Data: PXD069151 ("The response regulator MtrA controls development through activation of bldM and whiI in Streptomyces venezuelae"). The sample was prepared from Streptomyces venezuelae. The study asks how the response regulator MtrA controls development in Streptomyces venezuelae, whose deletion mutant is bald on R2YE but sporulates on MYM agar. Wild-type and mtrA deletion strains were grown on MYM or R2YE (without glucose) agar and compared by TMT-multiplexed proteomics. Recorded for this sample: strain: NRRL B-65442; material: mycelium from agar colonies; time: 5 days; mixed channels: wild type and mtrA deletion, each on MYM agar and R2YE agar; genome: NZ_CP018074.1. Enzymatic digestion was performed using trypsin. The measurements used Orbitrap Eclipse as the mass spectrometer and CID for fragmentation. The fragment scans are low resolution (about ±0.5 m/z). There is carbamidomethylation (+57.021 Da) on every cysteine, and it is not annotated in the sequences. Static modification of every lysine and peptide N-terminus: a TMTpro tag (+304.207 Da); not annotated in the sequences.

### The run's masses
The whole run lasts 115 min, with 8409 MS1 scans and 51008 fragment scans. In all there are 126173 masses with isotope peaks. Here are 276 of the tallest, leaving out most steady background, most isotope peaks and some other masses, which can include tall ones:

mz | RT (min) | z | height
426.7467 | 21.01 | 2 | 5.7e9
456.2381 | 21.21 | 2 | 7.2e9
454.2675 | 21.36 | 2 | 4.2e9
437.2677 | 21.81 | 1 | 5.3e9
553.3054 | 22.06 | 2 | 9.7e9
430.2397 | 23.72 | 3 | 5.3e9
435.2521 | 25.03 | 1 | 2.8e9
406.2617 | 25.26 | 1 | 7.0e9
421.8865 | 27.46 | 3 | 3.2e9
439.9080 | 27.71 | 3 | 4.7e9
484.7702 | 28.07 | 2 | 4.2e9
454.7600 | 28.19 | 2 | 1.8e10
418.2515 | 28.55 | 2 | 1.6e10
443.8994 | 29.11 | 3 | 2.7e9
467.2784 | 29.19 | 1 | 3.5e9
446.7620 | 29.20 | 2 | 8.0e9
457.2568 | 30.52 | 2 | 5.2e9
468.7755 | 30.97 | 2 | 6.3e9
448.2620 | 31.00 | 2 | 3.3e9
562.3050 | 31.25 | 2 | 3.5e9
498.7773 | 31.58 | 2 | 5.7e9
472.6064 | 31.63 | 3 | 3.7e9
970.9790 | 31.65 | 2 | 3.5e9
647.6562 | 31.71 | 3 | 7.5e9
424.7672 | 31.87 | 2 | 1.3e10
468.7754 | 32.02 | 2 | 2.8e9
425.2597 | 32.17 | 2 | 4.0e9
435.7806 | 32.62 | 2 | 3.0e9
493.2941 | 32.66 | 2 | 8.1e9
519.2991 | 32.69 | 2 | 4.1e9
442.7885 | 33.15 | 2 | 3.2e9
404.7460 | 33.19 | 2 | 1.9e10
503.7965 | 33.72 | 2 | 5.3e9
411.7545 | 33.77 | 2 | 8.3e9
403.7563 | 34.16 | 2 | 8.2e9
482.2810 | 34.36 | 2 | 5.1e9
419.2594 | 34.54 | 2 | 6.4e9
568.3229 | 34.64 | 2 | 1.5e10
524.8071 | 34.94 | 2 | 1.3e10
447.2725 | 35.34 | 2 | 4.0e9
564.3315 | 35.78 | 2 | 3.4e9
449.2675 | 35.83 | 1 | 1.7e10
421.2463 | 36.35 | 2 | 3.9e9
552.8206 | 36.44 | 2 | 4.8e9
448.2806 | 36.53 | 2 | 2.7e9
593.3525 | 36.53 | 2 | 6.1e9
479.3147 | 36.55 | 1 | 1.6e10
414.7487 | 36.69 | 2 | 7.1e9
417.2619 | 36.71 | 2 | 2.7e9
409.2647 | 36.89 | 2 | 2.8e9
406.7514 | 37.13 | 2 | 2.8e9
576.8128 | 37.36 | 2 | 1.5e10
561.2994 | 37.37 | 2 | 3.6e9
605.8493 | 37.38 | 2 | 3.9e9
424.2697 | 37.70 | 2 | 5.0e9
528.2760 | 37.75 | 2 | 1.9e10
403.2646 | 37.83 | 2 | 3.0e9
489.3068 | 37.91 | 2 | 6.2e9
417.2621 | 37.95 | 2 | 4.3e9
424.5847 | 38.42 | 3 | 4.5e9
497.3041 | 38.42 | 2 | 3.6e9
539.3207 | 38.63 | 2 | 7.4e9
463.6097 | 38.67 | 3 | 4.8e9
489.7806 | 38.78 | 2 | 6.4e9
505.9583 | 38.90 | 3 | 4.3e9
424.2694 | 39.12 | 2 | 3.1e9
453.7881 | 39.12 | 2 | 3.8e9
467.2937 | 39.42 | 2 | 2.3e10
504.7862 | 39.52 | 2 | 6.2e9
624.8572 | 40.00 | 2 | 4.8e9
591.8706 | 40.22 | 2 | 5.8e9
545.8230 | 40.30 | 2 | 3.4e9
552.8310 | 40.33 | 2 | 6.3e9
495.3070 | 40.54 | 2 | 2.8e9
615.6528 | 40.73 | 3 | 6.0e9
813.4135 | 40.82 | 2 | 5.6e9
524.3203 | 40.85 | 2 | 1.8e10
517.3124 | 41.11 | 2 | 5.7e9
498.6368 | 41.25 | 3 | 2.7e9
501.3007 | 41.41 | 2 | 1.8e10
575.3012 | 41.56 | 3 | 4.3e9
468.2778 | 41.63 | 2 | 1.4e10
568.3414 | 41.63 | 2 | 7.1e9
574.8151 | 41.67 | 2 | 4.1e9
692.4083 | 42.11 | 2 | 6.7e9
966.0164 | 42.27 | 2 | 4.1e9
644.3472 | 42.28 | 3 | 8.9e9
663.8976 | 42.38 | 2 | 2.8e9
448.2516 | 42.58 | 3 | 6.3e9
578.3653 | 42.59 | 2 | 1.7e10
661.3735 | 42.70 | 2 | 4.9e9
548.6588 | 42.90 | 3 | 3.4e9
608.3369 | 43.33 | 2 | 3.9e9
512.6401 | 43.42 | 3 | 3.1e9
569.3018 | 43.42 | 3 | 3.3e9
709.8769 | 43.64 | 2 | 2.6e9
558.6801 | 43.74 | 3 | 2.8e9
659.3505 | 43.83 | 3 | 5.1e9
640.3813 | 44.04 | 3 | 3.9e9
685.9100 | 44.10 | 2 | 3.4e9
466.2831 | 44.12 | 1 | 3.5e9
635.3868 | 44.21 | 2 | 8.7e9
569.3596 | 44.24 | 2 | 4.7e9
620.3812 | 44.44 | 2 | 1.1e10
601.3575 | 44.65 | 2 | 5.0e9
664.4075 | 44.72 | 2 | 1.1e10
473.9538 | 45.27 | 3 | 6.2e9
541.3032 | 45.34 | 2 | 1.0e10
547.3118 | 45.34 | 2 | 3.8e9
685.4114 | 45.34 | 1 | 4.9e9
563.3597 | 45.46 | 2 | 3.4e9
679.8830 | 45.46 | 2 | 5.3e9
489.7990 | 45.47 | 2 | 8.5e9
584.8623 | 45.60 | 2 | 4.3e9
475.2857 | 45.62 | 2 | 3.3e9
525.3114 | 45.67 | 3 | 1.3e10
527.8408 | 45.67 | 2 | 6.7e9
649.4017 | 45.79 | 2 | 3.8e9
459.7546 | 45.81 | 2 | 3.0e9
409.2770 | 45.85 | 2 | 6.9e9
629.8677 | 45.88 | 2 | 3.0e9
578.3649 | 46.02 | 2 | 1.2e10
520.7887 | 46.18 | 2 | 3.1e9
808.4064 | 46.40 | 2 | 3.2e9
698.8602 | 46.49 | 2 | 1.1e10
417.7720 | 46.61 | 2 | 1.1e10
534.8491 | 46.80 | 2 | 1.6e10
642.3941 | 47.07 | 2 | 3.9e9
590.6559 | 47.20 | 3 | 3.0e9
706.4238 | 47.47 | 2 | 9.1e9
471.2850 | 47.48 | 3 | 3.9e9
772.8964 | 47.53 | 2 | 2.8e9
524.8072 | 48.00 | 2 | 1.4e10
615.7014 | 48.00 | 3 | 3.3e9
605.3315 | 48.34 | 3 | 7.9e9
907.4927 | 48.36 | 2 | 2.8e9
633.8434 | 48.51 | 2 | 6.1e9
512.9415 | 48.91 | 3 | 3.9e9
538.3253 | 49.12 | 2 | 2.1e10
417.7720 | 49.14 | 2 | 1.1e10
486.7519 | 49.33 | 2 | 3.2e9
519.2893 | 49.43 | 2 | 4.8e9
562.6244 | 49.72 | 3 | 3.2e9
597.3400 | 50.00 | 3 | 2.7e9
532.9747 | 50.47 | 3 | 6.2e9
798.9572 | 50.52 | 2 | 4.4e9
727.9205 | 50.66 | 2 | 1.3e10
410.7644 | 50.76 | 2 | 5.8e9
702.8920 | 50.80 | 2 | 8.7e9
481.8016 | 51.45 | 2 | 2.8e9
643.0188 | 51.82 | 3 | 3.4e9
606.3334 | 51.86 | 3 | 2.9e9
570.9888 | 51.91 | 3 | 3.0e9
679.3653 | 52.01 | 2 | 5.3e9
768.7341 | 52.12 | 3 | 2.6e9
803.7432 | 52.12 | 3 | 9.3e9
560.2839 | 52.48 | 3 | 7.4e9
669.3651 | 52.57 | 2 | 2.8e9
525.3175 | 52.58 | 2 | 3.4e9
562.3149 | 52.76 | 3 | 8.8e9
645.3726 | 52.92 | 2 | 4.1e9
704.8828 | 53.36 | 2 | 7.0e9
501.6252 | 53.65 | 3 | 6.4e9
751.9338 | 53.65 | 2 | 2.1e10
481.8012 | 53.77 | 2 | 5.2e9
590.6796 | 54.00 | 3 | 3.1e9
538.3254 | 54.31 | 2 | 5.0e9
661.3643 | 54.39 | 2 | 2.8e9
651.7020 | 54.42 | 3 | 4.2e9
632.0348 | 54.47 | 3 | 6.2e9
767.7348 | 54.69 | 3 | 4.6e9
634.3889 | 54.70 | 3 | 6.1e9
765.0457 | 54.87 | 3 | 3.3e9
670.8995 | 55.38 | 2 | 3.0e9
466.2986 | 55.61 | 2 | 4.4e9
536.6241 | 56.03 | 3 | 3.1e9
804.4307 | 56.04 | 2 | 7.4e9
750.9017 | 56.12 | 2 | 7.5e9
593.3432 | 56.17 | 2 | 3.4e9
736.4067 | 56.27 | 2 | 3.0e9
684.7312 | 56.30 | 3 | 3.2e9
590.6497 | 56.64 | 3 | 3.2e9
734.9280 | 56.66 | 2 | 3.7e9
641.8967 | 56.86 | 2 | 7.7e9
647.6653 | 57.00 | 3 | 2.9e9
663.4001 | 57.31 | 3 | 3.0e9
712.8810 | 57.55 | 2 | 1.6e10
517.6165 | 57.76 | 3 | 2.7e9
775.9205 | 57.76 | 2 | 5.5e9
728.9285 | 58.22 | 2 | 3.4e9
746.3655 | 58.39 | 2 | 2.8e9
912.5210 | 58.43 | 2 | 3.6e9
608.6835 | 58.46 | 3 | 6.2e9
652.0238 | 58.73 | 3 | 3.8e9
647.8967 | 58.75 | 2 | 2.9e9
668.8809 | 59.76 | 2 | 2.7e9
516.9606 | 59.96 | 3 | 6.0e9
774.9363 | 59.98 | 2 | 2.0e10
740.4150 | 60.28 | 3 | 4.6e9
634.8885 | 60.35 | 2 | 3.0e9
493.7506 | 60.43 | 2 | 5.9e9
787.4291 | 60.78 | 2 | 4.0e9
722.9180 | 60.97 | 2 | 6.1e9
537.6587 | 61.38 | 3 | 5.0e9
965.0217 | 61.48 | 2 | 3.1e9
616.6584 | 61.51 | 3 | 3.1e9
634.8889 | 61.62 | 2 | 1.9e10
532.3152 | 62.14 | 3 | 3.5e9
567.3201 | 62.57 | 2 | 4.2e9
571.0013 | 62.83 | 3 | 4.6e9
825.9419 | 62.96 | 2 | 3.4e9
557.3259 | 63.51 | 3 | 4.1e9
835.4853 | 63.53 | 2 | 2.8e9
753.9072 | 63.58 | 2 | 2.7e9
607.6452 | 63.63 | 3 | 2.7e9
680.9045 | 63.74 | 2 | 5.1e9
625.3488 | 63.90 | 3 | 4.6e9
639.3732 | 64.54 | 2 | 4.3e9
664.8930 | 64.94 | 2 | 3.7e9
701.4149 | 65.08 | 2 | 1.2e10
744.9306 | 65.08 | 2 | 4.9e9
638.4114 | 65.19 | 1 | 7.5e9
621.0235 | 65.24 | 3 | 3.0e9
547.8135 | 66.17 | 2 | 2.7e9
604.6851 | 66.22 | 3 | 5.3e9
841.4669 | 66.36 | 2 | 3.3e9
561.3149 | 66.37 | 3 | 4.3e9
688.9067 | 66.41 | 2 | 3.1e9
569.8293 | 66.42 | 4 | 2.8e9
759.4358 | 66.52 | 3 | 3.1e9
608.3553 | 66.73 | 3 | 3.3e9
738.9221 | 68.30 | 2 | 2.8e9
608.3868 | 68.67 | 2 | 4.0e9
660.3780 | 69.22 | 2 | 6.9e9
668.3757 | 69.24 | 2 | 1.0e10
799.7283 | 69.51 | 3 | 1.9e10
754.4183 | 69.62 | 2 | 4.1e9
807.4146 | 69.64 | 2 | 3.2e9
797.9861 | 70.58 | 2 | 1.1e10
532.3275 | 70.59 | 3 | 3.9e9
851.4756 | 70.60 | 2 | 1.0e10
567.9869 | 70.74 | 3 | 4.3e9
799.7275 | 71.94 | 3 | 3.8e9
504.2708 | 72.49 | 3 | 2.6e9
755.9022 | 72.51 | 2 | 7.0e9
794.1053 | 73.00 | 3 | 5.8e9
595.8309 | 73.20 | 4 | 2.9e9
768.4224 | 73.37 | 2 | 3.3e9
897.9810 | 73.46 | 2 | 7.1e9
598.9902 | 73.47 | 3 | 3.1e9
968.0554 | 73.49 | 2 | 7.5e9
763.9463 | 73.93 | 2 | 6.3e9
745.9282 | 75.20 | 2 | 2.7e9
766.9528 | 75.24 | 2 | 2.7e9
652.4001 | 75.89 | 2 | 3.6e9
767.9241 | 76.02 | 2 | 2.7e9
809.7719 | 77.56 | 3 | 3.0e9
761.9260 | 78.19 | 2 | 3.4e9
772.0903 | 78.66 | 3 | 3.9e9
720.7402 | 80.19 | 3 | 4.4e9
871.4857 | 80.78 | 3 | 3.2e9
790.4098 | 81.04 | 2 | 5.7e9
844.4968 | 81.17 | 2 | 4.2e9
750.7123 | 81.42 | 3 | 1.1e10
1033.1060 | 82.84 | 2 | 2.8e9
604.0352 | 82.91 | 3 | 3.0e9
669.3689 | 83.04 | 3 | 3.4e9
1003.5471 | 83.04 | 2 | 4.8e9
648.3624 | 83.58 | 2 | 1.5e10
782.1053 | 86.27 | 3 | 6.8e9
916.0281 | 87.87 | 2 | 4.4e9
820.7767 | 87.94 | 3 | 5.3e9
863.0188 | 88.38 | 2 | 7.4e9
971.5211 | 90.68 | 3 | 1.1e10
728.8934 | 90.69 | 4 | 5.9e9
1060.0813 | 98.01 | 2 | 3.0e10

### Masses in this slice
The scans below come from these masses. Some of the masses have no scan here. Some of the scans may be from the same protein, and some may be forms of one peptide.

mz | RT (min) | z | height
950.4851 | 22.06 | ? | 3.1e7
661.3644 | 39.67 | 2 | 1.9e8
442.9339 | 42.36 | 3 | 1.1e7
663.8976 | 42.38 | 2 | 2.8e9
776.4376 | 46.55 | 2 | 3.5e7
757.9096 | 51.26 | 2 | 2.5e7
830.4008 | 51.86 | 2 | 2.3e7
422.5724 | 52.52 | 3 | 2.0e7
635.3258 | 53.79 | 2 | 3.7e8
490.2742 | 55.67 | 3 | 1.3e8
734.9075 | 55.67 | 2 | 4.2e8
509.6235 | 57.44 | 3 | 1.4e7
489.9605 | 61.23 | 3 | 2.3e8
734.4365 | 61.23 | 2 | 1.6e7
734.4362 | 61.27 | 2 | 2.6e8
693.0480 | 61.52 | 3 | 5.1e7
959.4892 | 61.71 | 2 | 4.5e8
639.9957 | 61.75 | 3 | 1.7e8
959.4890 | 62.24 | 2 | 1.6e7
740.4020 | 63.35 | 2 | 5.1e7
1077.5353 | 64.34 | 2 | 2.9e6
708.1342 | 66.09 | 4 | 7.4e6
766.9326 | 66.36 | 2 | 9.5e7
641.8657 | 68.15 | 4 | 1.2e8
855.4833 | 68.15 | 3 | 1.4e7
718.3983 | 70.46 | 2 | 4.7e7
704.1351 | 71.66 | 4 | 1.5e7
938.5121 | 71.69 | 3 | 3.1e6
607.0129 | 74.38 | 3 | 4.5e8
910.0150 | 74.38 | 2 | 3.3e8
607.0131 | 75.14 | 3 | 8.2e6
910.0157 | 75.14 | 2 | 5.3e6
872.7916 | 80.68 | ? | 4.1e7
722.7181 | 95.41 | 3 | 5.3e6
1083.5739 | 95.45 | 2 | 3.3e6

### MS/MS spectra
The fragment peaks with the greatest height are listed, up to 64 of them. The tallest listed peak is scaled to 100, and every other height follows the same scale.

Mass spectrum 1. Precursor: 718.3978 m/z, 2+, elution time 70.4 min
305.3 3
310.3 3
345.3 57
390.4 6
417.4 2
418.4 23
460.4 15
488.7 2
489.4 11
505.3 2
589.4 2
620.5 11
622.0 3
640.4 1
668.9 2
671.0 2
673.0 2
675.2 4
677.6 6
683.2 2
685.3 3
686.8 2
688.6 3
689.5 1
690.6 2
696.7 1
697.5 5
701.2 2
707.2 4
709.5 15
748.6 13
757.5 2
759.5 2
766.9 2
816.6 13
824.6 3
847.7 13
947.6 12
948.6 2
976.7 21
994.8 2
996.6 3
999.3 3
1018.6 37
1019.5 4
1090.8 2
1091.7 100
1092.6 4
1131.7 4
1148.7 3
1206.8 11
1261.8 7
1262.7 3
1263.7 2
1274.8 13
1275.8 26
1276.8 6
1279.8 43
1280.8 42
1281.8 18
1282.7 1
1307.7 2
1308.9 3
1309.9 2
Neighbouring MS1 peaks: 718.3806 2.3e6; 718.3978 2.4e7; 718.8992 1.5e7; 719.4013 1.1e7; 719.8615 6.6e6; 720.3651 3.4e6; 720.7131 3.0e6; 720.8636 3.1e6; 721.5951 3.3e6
Ranked matches:
1. LAMGAVEDGLR (prob. 0.99)
Protein: Methylisocitrate lyase (prpB, A0A5P2DVK0)
Assigned peaks:
y3	345.3
a1	390.4
b1	418.4
y4	460.4
b2	489.4
y5	589.4
b3	620.5
b4	677.6
y6	688.6
y6 M+1	689.5
precursor-H2O²⁺	709.5
b5	748.6
y7	759.5
y8	816.6
b6	847.7
y9	947.6
y9 M+1	948.6
b7	976.7
y10	1018.6
y10 M+1	1019.5
b8	1091.7
b8 M+1	1092.6
b9-NH3	1131.7
b9	1148.7
b10	1261.8
b10 M+1	1262.7

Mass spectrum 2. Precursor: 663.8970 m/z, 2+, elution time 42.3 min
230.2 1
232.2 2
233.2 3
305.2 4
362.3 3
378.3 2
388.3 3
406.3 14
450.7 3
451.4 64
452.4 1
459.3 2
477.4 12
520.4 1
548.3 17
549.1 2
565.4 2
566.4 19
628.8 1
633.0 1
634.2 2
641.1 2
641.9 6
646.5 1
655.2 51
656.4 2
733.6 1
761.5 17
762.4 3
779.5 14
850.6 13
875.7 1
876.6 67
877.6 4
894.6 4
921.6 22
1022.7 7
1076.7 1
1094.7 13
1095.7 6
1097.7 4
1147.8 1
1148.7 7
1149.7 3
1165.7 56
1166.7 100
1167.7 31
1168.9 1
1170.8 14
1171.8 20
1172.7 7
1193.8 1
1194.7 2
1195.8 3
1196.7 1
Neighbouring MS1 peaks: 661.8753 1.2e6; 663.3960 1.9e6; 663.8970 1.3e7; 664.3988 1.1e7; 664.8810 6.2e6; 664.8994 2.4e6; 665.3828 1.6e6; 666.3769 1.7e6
Ranked matches:
1. TAANVDK (prob. 0.90)
Protein: Polyphosphate glucokinase (DEJ46_13705, A0A5P2B887)
Assigned peaks:
b1	406.3
y1	451.4
y1 M+1	452.4
b2-H2O	459.3
b2	477.4
b3	548.3
b3 M+1	549.1
y2	566.4
precursor-H2O²⁺	655.2
b5	761.5
b5 M+1	762.4
y4	779.5
y5	850.6
b6	876.6
b6 M+1	877.6
y6	921.6

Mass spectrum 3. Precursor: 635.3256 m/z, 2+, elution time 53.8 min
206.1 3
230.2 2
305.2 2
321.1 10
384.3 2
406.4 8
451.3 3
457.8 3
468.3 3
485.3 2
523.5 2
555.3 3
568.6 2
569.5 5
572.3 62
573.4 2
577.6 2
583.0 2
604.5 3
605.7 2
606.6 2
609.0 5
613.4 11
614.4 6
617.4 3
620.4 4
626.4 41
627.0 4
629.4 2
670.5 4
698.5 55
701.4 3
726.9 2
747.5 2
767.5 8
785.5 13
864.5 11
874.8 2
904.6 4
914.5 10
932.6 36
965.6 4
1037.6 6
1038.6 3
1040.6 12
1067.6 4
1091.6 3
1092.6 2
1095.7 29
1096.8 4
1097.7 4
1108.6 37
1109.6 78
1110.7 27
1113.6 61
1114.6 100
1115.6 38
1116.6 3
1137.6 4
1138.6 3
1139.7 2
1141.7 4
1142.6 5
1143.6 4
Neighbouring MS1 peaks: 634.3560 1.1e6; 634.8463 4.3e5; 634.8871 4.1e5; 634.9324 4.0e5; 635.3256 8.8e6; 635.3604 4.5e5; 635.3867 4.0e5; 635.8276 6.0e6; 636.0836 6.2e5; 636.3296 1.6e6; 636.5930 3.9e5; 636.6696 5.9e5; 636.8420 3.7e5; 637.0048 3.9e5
Ranked matches:
1. TYESFYR (prob. 0.99)
Protein: Serine/threonine-protein kinase PknG (DEJ47_12585, A0A5P2B9K3)
Assigned peaks:
y2-NH3	321.1
b1	406.4
y3-NH3	468.3
y3	485.3
y4-NH3	555.3
b2	569.5
y4	572.3
y4 M+1	573.4
precursor-H2O²⁺	626.4
a3	670.5
b3	698.5
y5	701.4
b4-H2O	767.5
b4	785.5
y6	864.5
a5	904.6
b5-H2O	914.5
b5	932.6
a6	1067.6
b6	1095.7
b6 M+1	1096.8

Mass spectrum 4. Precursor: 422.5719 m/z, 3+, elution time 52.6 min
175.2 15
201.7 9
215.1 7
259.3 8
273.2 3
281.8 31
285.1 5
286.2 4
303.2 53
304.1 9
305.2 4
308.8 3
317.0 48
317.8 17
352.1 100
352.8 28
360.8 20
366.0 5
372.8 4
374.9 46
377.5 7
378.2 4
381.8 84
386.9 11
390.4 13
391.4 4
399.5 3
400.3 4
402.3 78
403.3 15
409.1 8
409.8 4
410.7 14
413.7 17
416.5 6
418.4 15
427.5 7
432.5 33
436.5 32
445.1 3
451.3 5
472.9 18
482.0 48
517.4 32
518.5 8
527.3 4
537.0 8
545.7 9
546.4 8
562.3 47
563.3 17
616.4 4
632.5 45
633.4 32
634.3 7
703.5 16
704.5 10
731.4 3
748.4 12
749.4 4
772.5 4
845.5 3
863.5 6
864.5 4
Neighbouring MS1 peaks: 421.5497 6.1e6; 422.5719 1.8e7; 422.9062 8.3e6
Ranked matches:
1. LVDACVQR via the M+1 peak (prob. 0.99)
Protein: DNA-binding response regulator (DEJ46_14655, A0A5P2AQ26)
Assigned peaks:
y1	175.2
y3²⁺	201.7
y4²⁺	281.8
y2	303.2
y5²⁺ or b3²⁺	317.0
b4²⁺	352.1
y6²⁺	374.9
a1	390.4
y3	402.3
y3 M+1	403.3
b1	418.4
b5²⁺	432.5
b6-H2O²⁺	472.9
b6²⁺	482.0
b2	517.4
b2 M+1	518.5
b7-H2O²⁺	537.0
b7²⁺	545.7
y4	562.3
y4 M+1	563.3
b3	632.5
b4	703.5
y6	748.4
y6 M+1	749.4
b5-H2O	845.5
b5	863.5
b5 M+1	864.5

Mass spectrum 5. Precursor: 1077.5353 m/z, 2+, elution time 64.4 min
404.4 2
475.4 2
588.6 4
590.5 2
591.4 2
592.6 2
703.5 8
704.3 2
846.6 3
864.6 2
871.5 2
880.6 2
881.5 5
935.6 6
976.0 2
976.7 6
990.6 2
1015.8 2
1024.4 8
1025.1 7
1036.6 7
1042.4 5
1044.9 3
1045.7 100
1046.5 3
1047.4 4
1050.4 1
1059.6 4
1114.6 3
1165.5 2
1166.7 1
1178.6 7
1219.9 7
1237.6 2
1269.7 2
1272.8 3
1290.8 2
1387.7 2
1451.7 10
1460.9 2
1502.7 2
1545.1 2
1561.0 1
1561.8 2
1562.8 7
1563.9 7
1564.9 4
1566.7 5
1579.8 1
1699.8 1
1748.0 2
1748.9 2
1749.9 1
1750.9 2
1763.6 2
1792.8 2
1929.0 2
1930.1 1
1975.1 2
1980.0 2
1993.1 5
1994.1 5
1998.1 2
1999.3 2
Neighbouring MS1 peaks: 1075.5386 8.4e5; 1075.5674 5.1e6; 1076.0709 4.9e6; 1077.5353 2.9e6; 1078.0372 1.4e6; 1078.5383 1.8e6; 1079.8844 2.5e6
Ranked matches:
1. GLLDTGDQDAM(ox)AAAISER (prob. 0.99)
Protein: Serine/threonine-protein kinase PknG (DEJ47_12585, A0A5P2B9K3)
Assigned peaks:
b3	588.6
b4	703.5
b4 M+1	704.3
y8-H2O	846.6
y9	935.6
b7	976.7
y11	1178.6
b9	1219.9
b10-H2O	1272.8
y14	1451.7
b13-NH3	1562.8
b13-NH3 M+1	1563.9
y15	1566.7

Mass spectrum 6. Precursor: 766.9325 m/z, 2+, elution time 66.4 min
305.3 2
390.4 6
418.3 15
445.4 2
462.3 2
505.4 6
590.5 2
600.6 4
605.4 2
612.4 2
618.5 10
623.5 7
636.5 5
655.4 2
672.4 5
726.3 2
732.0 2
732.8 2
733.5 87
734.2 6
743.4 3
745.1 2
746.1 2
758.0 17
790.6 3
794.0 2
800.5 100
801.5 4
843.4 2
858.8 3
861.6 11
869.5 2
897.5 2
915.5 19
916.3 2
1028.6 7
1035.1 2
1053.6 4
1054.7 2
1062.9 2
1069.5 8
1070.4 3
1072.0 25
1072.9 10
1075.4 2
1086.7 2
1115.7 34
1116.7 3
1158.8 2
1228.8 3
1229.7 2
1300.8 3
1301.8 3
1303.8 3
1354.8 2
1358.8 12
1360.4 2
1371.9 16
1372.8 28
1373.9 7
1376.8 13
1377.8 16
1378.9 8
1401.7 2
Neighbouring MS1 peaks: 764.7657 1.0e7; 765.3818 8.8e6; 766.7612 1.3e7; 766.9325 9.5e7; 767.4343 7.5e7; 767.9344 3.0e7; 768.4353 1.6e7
Ranked matches:
1. ISLDGAPISAER (prob. 0.99)
Protein: Dihydrofolate synthase/folylpolyglutamate synthase (DEJ50_22440, A0A5P2D504)
Assigned peaks:
a1	390.4
b1	418.3
y4	462.3
b2	505.4
a3	590.5
b3-H2O	600.6
b3	618.5
y6	672.4
b4	733.5
y7	743.4
precursor-H2O²⁺	758.0
b5	790.6
y8	800.5
y8 M+1	801.5
b6	861.6
y9-H2O	897.5
y9	915.5
y10	1028.6
y11	1115.7
y11 M+1	1116.7
b11	1358.8

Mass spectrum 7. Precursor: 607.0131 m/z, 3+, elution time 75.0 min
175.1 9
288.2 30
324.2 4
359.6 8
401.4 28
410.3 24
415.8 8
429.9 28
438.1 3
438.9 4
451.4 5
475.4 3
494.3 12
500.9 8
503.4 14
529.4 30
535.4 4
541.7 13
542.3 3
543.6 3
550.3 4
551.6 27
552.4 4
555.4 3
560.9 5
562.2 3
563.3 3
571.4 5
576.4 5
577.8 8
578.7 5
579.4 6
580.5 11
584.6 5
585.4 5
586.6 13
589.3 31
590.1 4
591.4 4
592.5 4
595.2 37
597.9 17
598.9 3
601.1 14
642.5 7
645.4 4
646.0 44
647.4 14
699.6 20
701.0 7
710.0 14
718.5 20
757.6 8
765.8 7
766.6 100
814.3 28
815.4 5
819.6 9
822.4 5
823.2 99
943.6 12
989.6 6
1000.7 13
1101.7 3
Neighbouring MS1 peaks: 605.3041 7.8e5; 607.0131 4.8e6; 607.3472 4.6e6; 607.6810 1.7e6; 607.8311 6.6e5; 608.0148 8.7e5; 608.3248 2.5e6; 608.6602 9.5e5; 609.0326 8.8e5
Ranked matches:
1. VATAATGEDGLQLLR (prob. 0.99)
Protein: DNA-binding response regulator (DEJ46_14655, A0A5P2AQ26)
Assigned peaks:
y1	175.1
y2	288.2
y3	401.4
b6²⁺	410.3
b7-H2O²⁺	429.9
b7²⁺	438.9
b2	475.4
b8-H2O²⁺	494.3
y9²⁺	500.9
b8²⁺	503.4
y4	529.4
y10²⁺	551.6
b9²⁺	560.9
b3	576.4
b10-H2O²⁺	580.5
b10²⁺	589.3
precursor-H2O³⁺	601.1
y5	642.5
b11²⁺	646.0
b4	647.4
y6	699.6
b12-H2O²⁺	701.0
b12²⁺	710.0
b5	718.5
b13-H2O²⁺	757.6
b13²⁺	766.6
b6	819.6
b14²⁺	823.2
y8	943.6
y9	1000.7
y10	1101.7

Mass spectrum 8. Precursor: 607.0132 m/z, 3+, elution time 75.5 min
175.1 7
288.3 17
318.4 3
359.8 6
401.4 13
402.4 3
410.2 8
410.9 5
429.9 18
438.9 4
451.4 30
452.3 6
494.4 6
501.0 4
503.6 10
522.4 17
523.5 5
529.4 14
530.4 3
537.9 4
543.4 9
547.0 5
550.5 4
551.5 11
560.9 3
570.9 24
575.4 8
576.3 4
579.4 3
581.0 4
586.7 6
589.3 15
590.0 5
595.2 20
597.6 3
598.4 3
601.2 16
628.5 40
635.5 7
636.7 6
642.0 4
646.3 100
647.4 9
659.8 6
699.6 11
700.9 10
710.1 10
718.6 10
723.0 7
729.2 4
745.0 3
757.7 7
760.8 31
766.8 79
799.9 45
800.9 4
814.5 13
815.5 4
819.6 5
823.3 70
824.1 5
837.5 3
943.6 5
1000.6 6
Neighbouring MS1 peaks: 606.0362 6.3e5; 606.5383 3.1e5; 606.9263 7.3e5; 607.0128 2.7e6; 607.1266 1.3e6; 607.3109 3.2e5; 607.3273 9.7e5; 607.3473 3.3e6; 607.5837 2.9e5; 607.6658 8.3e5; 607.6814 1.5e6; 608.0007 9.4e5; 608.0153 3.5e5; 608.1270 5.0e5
The same precursor as scan 7. Recurring here: scan 7's y2, y3, y4, y6, y8, y9, y9²⁺ and y10²⁺.
Ranked matches:
1. VATAATGEDGLQLLR (prob. 0.99)
Protein: DNA-binding response regulator (DEJ46_14655, A0A5P2AQ26)
Assigned peaks:
y1	175.1
y2	288.3
y3	401.4
y3 M+1	402.4
b7-H2O²⁺	429.9
b7²⁺	438.9
y9²⁺	501.0
b8²⁺	503.6
y4	529.4
y4 M+1	530.4
y10²⁺	551.5
b9²⁺	560.9
b10²⁺	589.3
precursor-H2O³⁺	601.2
b11²⁺	646.3
y6	699.6
b12-H2O²⁺	700.9
b12²⁺	710.1
b5	718.6
b13²⁺	766.8
y7	814.5
y7 M+1	815.5
b6	819.6
b14²⁺	823.3
y8	943.6
y9	1000.6

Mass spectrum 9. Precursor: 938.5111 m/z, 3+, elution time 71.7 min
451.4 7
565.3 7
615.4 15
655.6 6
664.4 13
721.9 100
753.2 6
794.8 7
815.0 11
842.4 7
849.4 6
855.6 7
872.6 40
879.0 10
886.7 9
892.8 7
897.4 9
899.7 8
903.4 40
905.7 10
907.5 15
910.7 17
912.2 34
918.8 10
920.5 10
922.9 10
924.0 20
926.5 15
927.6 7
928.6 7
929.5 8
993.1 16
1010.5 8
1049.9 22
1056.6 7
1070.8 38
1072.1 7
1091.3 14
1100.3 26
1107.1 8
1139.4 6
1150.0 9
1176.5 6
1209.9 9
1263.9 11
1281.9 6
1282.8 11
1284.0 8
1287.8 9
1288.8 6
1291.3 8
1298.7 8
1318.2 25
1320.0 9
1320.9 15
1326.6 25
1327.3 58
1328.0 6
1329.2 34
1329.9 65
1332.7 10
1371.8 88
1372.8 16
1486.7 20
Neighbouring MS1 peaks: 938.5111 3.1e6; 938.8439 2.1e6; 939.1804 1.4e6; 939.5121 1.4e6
Ranked matches:
1. SAMTVTKN(deam)GEDLQLTPTELR (prob. 0.98)
Protein: DNA-binding response regulator (DEJ46_14655, A0A5P2AQ26)
Assigned peaks:
y5	615.4
b7²⁺	664.4
b8²⁺	721.9
b10²⁺	815.0
b11²⁺	872.6
b13²⁺	993.1
y15²⁺	1010.5
b14²⁺	1049.9
y9	1070.8
b15-H2O²⁺	1091.3
b15²⁺	1100.3
y18²⁺	1176.5
b18²⁺	1263.9
b7	1328.0
y12	1371.8
y12 M+1	1372.8
y13	1486.7

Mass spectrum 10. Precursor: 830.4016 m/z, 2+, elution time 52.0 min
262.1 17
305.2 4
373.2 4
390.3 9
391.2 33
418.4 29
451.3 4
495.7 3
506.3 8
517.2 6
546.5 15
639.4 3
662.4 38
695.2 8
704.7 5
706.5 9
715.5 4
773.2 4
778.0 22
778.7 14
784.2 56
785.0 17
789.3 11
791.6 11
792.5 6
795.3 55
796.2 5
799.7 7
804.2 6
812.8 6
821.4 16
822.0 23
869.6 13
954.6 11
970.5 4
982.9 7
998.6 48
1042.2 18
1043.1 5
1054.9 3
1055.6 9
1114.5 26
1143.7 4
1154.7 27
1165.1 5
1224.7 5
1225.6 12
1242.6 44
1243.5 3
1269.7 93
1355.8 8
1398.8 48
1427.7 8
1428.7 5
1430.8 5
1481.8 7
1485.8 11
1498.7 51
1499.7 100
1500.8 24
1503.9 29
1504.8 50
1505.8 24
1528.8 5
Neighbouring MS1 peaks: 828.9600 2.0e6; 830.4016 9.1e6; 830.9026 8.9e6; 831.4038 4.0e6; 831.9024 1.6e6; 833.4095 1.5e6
Ranked matches:
1. LQCYEGVDESR (prob. 0.99)
Protein: ATPase (DEJ47_01850, A0A5P2B522)
Assigned peaks:
y2	262.1
y3-H2O	373.2
a1	390.3
y3	391.2
b1	418.4
y4	506.3
b2	546.5
y6	662.4
b3	706.5
y7	791.6
y7 M+1	792.5
precursor-H2O²⁺	821.4
b4	869.6
y8	954.6
b5	998.6
b6	1055.6
y9	1114.5
b7	1154.7
y10-H2O	1224.7
y10-NH3	1225.6
y10	1242.6
y10 M+1	1243.5
b8	1269.7
b9	1398.8
b10	1485.8

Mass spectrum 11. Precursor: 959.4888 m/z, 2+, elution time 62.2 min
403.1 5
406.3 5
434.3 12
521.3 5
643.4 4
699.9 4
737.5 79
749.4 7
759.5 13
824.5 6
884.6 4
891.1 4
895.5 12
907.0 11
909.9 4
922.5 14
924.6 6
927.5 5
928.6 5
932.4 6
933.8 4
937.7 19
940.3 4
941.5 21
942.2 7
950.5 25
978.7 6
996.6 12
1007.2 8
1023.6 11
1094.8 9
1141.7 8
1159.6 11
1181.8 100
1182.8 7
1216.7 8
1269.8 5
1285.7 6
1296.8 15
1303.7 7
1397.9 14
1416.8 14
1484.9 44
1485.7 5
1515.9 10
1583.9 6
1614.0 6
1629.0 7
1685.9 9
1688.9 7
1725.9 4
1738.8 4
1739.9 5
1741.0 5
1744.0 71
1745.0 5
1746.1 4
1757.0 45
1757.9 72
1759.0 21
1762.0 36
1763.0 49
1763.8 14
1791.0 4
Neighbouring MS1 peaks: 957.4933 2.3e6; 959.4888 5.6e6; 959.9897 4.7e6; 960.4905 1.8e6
Ranked matches:
1. ESTDSATYGSLVIDR (prob. 0.99)
Protein: DNA-binding response regulator (DEJ46_14655, A0A5P2AQ26)
Assigned peaks:
a1	406.3
b1	434.3
b2	521.3
b4	737.5
y7	759.5
b5	824.5
b6	895.5
y8	922.5
precursor-H2O²⁺	950.5
b7-H2O	978.7
b7	996.6
y9	1023.6
y10	1094.8
b8-H2O	1141.7
b8	1159.6
y11	1181.8
y11 M+1	1182.8
b9	1216.7
b10-H2O	1285.7
y12	1296.8
b10	1303.7
y13	1397.9
b11	1416.8
y14	1484.9
b12	1515.9
b13	1629.0
b14-H2O	1725.9
b14	1744.0
b14 M+1	1745.0

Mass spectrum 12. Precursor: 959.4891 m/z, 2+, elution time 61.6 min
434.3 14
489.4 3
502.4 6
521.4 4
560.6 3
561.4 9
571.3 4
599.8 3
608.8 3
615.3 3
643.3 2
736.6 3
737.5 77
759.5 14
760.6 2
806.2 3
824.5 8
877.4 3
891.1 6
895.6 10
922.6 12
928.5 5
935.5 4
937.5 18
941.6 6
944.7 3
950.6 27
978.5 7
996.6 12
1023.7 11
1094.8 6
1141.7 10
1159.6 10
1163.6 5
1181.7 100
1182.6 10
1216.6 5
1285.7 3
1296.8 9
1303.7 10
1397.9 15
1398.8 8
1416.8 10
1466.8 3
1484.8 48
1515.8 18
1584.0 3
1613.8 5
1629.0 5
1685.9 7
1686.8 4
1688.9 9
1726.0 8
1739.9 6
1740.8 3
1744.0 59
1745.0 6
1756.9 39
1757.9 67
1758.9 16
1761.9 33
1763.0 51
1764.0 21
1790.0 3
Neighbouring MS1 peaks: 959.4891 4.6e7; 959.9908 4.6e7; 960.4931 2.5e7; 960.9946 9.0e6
Same precursor as scan 11. The peaks in common include that scan's y7, y8, y9, y10, y11, y12, y13 and y14.
Ranked matches:
1. ESTDSATYGSLVIDR (prob. 0.99)
Protein: DNA-binding response regulator (DEJ46_14655, A0A5P2AQ26)
Assigned peaks:
b1	434.3
y4	502.4
b2	521.4
b4	737.5
y7	759.5
y7 M+1	760.6
b5	824.5
b6-H2O	877.4
b6	895.6
y8	922.6
precursor-H2O²⁺	950.6
b7-H2O	978.5
b7	996.6
y9	1023.7
y10	1094.8
b8-H2O	1141.7
b8	1159.6
y11-H2O	1163.6
y11	1181.7
y11 M+1	1182.6
b9	1216.6
b10-H2O	1285.7
y12	1296.8
b10	1303.7
y13	1397.9
b11	1416.8
y14-H2O	1466.8
y14	1484.8
b12	1515.8
b13	1629.0
b14-H2O	1726.0
b14	1744.0
b14 M+1	1745.0

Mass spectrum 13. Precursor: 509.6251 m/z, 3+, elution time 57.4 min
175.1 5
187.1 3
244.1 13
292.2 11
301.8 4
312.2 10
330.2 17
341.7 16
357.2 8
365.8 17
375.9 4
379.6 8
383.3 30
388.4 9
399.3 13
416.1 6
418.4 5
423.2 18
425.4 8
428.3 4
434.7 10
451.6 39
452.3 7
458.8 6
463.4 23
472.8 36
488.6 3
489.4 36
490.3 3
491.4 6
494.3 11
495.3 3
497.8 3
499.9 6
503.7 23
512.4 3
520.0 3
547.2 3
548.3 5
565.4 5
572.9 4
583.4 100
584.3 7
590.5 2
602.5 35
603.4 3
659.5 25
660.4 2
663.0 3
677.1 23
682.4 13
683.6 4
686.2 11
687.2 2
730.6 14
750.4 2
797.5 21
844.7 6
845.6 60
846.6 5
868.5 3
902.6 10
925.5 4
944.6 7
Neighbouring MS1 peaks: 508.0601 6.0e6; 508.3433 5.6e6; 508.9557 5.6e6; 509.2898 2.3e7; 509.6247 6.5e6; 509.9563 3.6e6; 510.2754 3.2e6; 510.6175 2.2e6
Ranked matches:
1. IAIGADVAEAHR (prob. 0.99)
Protein: Bifunctional purine biosynthesis protein PurH (purH, A0A5P2AQ14)
Assigned peaks:
y1	175.1
y5²⁺	292.2
y2	312.2
y6²⁺	341.7
b5²⁺	365.8
y3	383.3
y7²⁺	399.3
b1	418.4
b6²⁺	423.2
y8²⁺	434.7
y9²⁺	463.4
b7²⁺	472.8
b2	489.4
b2 M+1	490.3
y4-H2O	494.3
y4	512.4
y10²⁺	520.0
y5-H2O	565.4
b9²⁺	572.9
y5	583.4
y5 M+1	584.3
b3	602.5
b3 M+1	603.4
b4	659.5
b4 M+1	660.4
b11²⁺	677.1
y6	682.4
y6 M+1	683.6
b5	730.6
y7	797.5
b6	845.6
b6 M+1	846.6
y8	868.5
y9	925.5
b7	944.6

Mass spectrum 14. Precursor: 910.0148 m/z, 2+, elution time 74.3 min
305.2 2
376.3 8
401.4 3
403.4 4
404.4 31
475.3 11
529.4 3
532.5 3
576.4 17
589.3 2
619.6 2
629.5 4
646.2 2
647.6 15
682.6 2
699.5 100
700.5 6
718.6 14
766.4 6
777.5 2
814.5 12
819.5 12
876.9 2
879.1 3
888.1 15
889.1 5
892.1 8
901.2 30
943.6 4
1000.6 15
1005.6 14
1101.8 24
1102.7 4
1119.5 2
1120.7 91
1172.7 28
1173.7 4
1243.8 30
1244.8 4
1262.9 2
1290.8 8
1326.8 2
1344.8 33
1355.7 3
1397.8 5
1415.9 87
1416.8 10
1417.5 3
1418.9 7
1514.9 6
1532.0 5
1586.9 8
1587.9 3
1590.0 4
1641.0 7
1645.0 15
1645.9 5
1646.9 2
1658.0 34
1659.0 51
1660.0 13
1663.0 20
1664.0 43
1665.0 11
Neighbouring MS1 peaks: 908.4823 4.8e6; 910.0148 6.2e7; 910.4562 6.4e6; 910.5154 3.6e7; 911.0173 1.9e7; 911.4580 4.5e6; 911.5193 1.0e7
Same neutral mass as scan 7, in a different charge state. Shared peaks include scan 7's b5, b6, y3, y4, y6, y8, y9 and y10.
Ranked matches:
1. VATAATGEDGLQLLR (prob. 0.99)
Protein: DNA-binding response regulator (DEJ46_14655, A0A5P2AQ26)
Assigned peaks:
a1	376.3
y3	401.4
b1	404.4
b2	475.3
y4	529.4
b3	576.4
a4	619.6
b4-H2O	629.5
b4	647.6
y6-NH3	682.6
y6	699.5
b5	718.6
y7	814.5
b6	819.5
precursor-H2O²⁺	901.2
y8	943.6
y9	1000.6
b8	1005.6
y10	1101.8
b9	1120.7
y11	1172.7
y11 M+1	1173.7
y12	1243.8
y12 M+1	1244.8
a11	1262.9
b11	1290.8
y13-H2O	1326.8
y13	1344.8
y14-H2O	1397.8
y14	1415.9
y14 M+1	1416.8
b12	1418.9
b13-NH3	1514.9
b13	1532.0
b14	1645.0
b14 M+1	1645.9

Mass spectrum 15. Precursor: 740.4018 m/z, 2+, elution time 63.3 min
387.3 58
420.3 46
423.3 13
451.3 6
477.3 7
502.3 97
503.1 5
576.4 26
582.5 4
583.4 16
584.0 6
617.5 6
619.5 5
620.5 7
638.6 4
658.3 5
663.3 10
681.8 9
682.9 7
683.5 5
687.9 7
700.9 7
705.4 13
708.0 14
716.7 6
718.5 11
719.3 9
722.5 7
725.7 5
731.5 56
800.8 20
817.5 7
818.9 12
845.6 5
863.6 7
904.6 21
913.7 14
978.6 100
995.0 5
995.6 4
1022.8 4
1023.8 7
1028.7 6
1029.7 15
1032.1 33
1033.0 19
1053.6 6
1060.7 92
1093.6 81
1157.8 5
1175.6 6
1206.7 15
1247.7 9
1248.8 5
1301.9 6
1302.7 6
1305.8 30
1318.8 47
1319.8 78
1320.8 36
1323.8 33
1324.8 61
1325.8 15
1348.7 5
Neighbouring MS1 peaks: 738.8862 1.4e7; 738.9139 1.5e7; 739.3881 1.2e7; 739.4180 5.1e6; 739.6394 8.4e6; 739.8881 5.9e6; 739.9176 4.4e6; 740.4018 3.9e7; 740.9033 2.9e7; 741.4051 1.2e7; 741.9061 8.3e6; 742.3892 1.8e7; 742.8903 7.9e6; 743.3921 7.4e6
Ranked matches:
1. DGVSTVDDLVR (prob. 0.99)
Protein: Serine hydrolase (DEJ47_11145, A0A5P2B8U6)
Assigned peaks:
y3	387.3
b1	420.3
b2	477.3
y4	502.3
b3	576.4
y5	617.5
b4	663.3
precursor-H2O²⁺	731.5
y7	817.5
b6-H2O	845.6
b6	863.6
y8	904.6
b7	978.6
y10	1060.7
b8	1093.6
b9	1206.7
b10	1305.8

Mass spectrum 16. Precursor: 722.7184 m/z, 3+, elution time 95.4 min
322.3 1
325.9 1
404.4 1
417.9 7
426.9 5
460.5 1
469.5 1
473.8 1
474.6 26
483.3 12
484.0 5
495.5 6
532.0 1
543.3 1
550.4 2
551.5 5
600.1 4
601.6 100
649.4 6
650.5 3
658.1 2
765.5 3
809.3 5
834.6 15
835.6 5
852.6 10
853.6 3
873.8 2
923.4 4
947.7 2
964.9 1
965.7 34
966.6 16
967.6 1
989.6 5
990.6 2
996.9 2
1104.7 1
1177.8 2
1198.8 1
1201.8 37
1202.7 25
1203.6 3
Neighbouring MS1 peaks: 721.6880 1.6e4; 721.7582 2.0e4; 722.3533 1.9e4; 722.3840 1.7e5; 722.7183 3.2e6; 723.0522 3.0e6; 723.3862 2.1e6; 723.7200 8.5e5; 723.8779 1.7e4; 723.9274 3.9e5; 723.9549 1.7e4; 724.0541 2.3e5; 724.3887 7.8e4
Ranked matches:
1. VFVDSLPDPDNIEVFR (prob. 0.99)
Protein: Serine/threonine-protein kinase PknG (DEJ47_12585, A0A5P2B9K3)
Assigned peaks:
y2	322.3
b5²⁺	426.9
b6-H2O²⁺	474.6
b6²⁺	483.3
y8²⁺	495.5
y4	550.4
b2	551.5
y10²⁺	601.6
b4	765.5
b12²⁺	809.3
b5-H2O	834.6
b5-H2O M+1	835.6
b5	852.6
b5 M+1	853.6
b6-H2O	947.7
b6	965.7
b6 M+1	966.6
y8	989.6
y8 M+1	990.6
b15²⁺	996.9
y9	1104.7
b8	1177.8
y10	1201.8
y10 M+1	1202.7

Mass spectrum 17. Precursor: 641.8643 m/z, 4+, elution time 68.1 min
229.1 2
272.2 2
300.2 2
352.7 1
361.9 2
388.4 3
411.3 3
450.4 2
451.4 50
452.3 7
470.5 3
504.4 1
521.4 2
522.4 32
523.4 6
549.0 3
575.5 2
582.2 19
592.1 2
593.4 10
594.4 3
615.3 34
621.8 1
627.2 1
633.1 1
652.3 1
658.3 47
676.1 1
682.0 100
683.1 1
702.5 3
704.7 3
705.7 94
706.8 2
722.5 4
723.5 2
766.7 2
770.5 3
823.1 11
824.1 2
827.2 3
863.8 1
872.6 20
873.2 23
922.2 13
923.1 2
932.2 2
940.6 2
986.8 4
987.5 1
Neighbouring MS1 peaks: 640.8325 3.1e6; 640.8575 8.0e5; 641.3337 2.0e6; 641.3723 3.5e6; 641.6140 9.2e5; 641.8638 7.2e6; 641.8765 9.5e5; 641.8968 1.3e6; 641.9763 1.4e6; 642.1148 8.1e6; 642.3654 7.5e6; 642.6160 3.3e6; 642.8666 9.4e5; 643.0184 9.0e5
Ranked matches:
1. AVVQPGGSMRDELVVEAAK (prob. 0.98)
Protein: Bifunctional purine biosynthesis protein PurH (purH, A0A5P2AQ14)
Assigned peaks:
y5²⁺	411.3
y1	451.4
y1 M+1	452.3
y2	522.4
y2 M+1	523.4
y8²⁺	582.2
y3	593.4
y3 M+1	594.4
b4	702.5
y4	722.5
y4 M+1	723.5
b12²⁺	766.7
b13²⁺	823.1
b14²⁺	872.6
b15²⁺	922.2
b16²⁺	986.8

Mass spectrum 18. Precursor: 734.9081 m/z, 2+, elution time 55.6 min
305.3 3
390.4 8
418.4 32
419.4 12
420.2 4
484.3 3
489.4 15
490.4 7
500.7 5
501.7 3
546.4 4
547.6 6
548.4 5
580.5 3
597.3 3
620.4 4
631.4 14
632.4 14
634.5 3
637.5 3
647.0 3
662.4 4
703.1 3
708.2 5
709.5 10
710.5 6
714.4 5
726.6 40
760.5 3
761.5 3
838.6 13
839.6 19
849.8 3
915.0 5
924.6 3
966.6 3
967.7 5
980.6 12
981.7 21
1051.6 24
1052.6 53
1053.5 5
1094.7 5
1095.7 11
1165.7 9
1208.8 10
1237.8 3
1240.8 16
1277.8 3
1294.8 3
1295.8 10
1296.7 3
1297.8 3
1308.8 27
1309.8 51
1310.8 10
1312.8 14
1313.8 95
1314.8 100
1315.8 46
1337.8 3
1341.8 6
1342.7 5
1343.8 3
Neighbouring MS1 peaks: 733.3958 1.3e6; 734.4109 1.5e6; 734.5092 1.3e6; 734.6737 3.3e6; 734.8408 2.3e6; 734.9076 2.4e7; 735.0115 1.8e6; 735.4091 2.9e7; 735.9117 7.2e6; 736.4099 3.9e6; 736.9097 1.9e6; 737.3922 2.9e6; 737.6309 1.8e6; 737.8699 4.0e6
Ranked matches:
1. LAGYEQQISR (prob. 0.99)
Protein: ABC transporter substrate-binding protein (DEJ46_18220, A0A5P2AXB4)
Assigned peaks:
a1	390.4
b1	418.4
b1 M+1	419.4
b2	489.4
b3	546.4
y5	631.4
b4	709.5
y6	760.5
b5	838.6
b6	966.6
y8	980.6
y9	1051.6
b7	1094.7
b9-NH3	1277.8
b9	1294.8

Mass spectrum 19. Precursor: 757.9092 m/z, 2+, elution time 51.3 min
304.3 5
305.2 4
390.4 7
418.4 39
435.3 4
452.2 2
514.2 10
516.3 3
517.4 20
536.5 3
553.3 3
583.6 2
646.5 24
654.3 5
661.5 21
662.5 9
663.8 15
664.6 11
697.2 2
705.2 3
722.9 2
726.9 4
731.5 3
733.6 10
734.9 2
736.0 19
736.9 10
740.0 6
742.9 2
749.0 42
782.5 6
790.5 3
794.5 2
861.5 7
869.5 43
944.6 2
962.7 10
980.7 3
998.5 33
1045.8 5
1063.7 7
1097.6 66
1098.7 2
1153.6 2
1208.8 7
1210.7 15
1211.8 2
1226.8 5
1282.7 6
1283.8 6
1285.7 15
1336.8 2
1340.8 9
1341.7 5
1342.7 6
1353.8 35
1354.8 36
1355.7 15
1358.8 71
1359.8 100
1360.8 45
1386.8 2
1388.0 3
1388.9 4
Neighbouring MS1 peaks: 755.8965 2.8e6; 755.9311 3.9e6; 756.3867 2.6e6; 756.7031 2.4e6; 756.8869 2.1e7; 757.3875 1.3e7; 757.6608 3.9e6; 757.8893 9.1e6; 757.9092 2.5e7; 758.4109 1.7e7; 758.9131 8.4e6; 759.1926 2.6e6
Ranked matches:
1. LVESGATTYGGR (prob. 0.99)
Protein: propanoyl-CoA C-acyltransferase (DEJ46_28160, A0A5P2AXJ7)
Assigned peaks:
a1	390.4
b1	418.4
y4	452.2
b2	517.4
y5	553.3
b3	646.5
b4	733.6
precursor-H2O²⁺	749.0
y8	782.5
b5	790.5
b6	861.5
y9	869.5
b7-H2O	944.6
b7	962.7
y10-H2O	980.7
y10	998.5
b8-H2O	1045.8
b8	1063.7
y11	1097.6
y11 M+1	1098.7
b9-H2O	1208.8
b9	1226.8
b10	1283.8
b11	1340.8
b11 M+1	1341.7

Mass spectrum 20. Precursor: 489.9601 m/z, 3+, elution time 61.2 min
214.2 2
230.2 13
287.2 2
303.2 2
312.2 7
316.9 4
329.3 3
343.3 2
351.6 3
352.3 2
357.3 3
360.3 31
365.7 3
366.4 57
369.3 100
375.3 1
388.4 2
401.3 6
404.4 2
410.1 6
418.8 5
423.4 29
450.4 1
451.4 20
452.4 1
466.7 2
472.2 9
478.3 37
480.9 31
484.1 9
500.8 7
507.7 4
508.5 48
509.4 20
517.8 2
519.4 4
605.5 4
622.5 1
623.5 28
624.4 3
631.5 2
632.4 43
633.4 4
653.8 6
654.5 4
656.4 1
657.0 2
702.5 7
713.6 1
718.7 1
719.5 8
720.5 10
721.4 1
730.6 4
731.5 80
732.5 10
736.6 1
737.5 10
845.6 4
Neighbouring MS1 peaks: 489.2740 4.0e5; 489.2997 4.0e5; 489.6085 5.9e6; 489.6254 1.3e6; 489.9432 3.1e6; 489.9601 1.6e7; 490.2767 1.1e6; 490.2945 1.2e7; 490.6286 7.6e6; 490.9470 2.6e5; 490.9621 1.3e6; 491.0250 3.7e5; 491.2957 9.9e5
Ranked matches:
1. VDLVNDGK (prob. 0.99)
Protein: GDP-mannose 6-dehydrogenase (DEJ47_03860, A0A5P2B918)
Assigned peaks:
y3²⁺	312.2
b4-H2O²⁺	357.3
y4-H2O²⁺	360.3
b4²⁺	366.4
y4²⁺	369.3
b1	404.4
y5²⁺	418.8
b5²⁺	423.4
y1	451.4
y1 M+1	452.4
b6²⁺	480.9
precursor-H2O³⁺	484.1
y2	508.5
b2	519.4
y3-H2O	605.5
y3	623.5
y3 M+1	624.4
b3	632.4
b3 M+1	633.4
y4-H2O	719.5
y4-NH3	720.5
y4-NH3 M+1	721.4
b4	731.5
b4 M+1	732.5
y4	737.5
b5	845.6

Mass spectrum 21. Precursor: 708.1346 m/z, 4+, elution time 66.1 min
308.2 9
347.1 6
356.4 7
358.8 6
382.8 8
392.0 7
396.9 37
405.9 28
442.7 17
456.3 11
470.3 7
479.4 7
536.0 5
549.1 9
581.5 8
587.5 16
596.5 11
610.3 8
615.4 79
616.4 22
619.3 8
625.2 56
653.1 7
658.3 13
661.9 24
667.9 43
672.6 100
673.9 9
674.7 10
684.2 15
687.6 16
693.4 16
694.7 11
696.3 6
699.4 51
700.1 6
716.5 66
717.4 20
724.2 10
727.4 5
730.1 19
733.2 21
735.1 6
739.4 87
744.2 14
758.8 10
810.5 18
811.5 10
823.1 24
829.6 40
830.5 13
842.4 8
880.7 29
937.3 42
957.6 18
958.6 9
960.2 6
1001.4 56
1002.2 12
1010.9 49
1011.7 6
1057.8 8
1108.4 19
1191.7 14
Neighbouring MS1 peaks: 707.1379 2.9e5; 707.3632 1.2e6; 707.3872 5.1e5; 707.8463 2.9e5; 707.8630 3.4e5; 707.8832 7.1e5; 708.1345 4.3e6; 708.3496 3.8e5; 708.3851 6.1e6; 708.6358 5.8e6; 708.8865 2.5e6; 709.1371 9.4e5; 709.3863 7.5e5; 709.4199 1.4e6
Against scan 9, the neutral mass is about 16.00 Da heavier. The peaks in common include scan 9's y5 and y15²⁺. Moved by the same mass, divided by the ion's charge: scan 9's b7²⁺ to 672.6, b8²⁺ to 730.1, b10²⁺ to 823.1, b11²⁺ to 880.7, b13²⁺ to 1001.4.
Ranked matches:
1. SAM(ox)TVTKN(deam)GEDLQLTPTELR (prob. 0.95)
Protein: DNA-binding response regulator (DEJ46_14655, A0A5P2AQ26)
Assigned peaks:
y5²⁺	308.2
b4²⁺	356.4
y6²⁺	358.8
y8²⁺	479.4
y9²⁺	536.0
b3	610.3
y5	615.4
y5 M+1	616.4
y11²⁺	658.3
b7²⁺	672.6
b4-H2O	693.4
y6-NH3	699.4
y6	716.5
y6 M+1	717.4
b8²⁺	730.1
y13²⁺	744.2
b9²⁺	758.8
b5	810.5
b10²⁺	823.1
y7	829.6
y7 M+1	830.5
b11²⁺	880.7
b12²⁺	937.3
y8	957.6
y8 M+1	958.6
y14²⁺	960.2
b13²⁺	1001.4
y15²⁺	1010.9
b14²⁺	1057.8
b15²⁺	1108.4

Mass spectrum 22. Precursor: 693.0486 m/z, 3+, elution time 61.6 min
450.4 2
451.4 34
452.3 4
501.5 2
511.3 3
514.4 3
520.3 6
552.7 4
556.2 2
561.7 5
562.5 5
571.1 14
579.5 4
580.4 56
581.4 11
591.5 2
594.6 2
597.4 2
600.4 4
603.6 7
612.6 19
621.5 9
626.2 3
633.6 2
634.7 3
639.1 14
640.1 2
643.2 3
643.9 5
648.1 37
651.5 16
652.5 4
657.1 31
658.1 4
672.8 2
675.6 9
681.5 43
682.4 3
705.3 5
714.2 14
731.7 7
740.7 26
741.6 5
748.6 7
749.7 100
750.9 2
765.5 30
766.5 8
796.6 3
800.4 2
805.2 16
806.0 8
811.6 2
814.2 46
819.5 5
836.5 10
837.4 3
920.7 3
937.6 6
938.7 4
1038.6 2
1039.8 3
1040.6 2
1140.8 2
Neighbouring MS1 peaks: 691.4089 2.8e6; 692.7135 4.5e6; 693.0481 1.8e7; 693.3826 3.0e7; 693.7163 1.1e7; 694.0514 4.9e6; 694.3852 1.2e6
Ranked matches:
1. TYEIDLTTANAEK (prob. 0.99)
Protein: Lsr2 family protein (DEJ51_18700, A0A5P2DN52)
Assigned peaks:
y1	451.4
y1 M+1	452.3
b7²⁺	571.1
y2	580.4
y2 M+1	581.4
b8-H2O²⁺	612.6
b8²⁺	621.5
b9-H2O²⁺	648.1
y3	651.5
y3 M+1	652.5
b9²⁺	657.1
b10²⁺	714.2
b11-H2O²⁺	740.7
b11²⁺	749.7
y4	765.5
y4 M+1	766.5
b12-H2O²⁺	805.2
b4	811.6
b12²⁺	814.2
y5-NH3	819.5
y5	836.5
y5 M+1	837.4
y6	937.6
y6 M+1	938.7
y7	1038.6
b6	1039.8
b6 M+1	1040.6
b7	1140.8

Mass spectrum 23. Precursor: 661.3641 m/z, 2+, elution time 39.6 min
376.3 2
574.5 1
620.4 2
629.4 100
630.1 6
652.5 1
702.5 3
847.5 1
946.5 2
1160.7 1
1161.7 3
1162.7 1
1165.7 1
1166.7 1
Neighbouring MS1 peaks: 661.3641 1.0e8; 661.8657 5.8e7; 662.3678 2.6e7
Ranked matches:
1. AVVQPGGSM(ox)R (prob. 0.85)
Protein: Bifunctional purine biosynthesis protein PurH (purH, A0A5P2AQ14)
Assigned peaks:
b1	376.3
b3	574.5
y6	620.4
b4	702.5

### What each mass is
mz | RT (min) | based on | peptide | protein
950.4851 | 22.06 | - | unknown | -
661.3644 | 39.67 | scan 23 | AVVQPGGSM(ox)R | purH
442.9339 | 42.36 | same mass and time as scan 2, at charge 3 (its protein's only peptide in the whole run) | TAANVDK | Polyphosphate glucokinase (A0A5P2B887) (rests on one peptide)
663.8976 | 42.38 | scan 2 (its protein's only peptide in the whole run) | TAANVDK | Polyphosphate glucokinase (A0A5P2B887) (rests on one peptide)
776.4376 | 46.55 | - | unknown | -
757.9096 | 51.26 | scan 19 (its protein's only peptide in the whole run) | LVESGATTYGGR | propanoyl-CoA C-acyltransferase (A0A5P2AXJ7) (rests on one peptide)
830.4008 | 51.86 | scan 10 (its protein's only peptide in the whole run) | LQCYEGVDESR | ATPase (A0A5P2B522) (rests on one peptide)
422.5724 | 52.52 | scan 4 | LVDACVQR via the M+1 peak | DNA-binding response regulator (A0A5P2AQ26)
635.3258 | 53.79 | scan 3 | TYESFYR | Serine/threonine-protein kinase PknG (A0A5P2B9K3)
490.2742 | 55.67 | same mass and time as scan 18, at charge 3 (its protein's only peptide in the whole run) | LAGYEQQISR | ABC transporter substrate-binding protein (A0A5P2AXB4) (rests on one peptide)
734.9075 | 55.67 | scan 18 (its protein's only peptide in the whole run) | LAGYEQQISR | ABC transporter substrate-binding protein (A0A5P2AXB4) (rests on one peptide)
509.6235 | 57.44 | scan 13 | IAIGADVAEAHR | purH
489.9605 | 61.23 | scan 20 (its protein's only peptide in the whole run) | VDLVNDGK | GDP-mannose 6-dehydrogenase (A0A5P2B918) (rests on one peptide)
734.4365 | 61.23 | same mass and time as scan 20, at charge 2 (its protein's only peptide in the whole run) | VDLVNDGK | GDP-mannose 6-dehydrogenase (A0A5P2B918) (rests on one peptide)
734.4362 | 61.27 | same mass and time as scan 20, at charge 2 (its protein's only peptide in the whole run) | VDLVNDGK | GDP-mannose 6-dehydrogenase (A0A5P2B918) (rests on one peptide)
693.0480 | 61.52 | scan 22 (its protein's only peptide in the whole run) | TYEIDLTTANAEK | Lsr2 family protein (A0A5P2DN52) (rests on one peptide)
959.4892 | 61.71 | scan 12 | ESTDSATYGSLVIDR | DNA-binding response regulator (A0A5P2AQ26)
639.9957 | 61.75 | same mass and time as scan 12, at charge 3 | ESTDSATYGSLVIDR | DNA-binding response regulator (A0A5P2AQ26)
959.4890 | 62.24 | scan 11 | ESTDSATYGSLVIDR | DNA-binding response regulator (A0A5P2AQ26)
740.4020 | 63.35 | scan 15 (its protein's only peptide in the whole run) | DGVSTVDDLVR | Serine hydrolase (A0A5P2B8U6) (rests on one peptide)
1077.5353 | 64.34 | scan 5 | GLLDTGDQDAM(ox)AAAISER | Serine/threonine-protein kinase PknG (A0A5P2B9K3)
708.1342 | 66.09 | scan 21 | SAM(ox)TVTKN(deam)GEDLQLTPTELR | DNA-binding response regulator (A0A5P2AQ26)
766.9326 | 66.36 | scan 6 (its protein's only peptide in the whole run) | ISLDGAPISAER | Dihydrofolate synthase/folylpolyglutamate synthase (A0A5P2D504) (rests on one peptide)
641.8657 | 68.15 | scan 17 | AVVQPGGSMRDELVVEAAK | purH
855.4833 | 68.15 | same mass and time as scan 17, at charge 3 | AVVQPGGSMRDELVVEAAK | purH
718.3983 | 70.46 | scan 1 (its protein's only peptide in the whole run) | LAMGAVEDGLR | prpB (rests on one peptide)
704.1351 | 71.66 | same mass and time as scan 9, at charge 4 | SAMTVTKN(deam)GEDLQLTPTELR | DNA-binding response regulator (A0A5P2AQ26)
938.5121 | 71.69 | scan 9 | SAMTVTKN(deam)GEDLQLTPTELR | DNA-binding response regulator (A0A5P2AQ26)
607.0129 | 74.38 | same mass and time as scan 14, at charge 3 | VATAATGEDGLQLLR | DNA-binding response regulator (A0A5P2AQ26)
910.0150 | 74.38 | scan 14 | VATAATGEDGLQLLR | DNA-binding response regulator (A0A5P2AQ26)
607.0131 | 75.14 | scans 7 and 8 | VATAATGEDGLQLLR | DNA-binding response regulator (A0A5P2AQ26)
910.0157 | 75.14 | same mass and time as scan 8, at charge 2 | VATAATGEDGLQLLR | DNA-binding response regulator (A0A5P2AQ26)
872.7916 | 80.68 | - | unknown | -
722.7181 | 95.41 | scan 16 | VFVDSLPDPDNIEVFR | Serine/threonine-protein kinase PknG (A0A5P2B9K3)
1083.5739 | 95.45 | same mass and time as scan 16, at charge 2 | VFVDSLPDPDNIEVFR | Serine/threonine-protein kinase PknG (A0A5P2B9K3)

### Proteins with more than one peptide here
- Scans 3, 5 and 16: 3 peptides of Serine/threonine-protein kinase PknG (DEJ47_12585, A0A5P2B9K3). These scans cover residues 229-246 and 406-428 of its 852 residues.
- Scans 4, 7, 8, 9, 11, 12, 14 and 21: 4 peptides of DNA-binding response regulator (DEJ46_14655, A0A5P2AQ26). These scans cover residues 34-48, 128-162 and 195-202 of its 231 residues.
- Scans 13, 17 and 23: 3 peptides of Bifunctional purine biosynthesis protein PurH (purH, A0A5P2AQ14). These scans cover residues 288-299 and 487-505 of its 521 residues.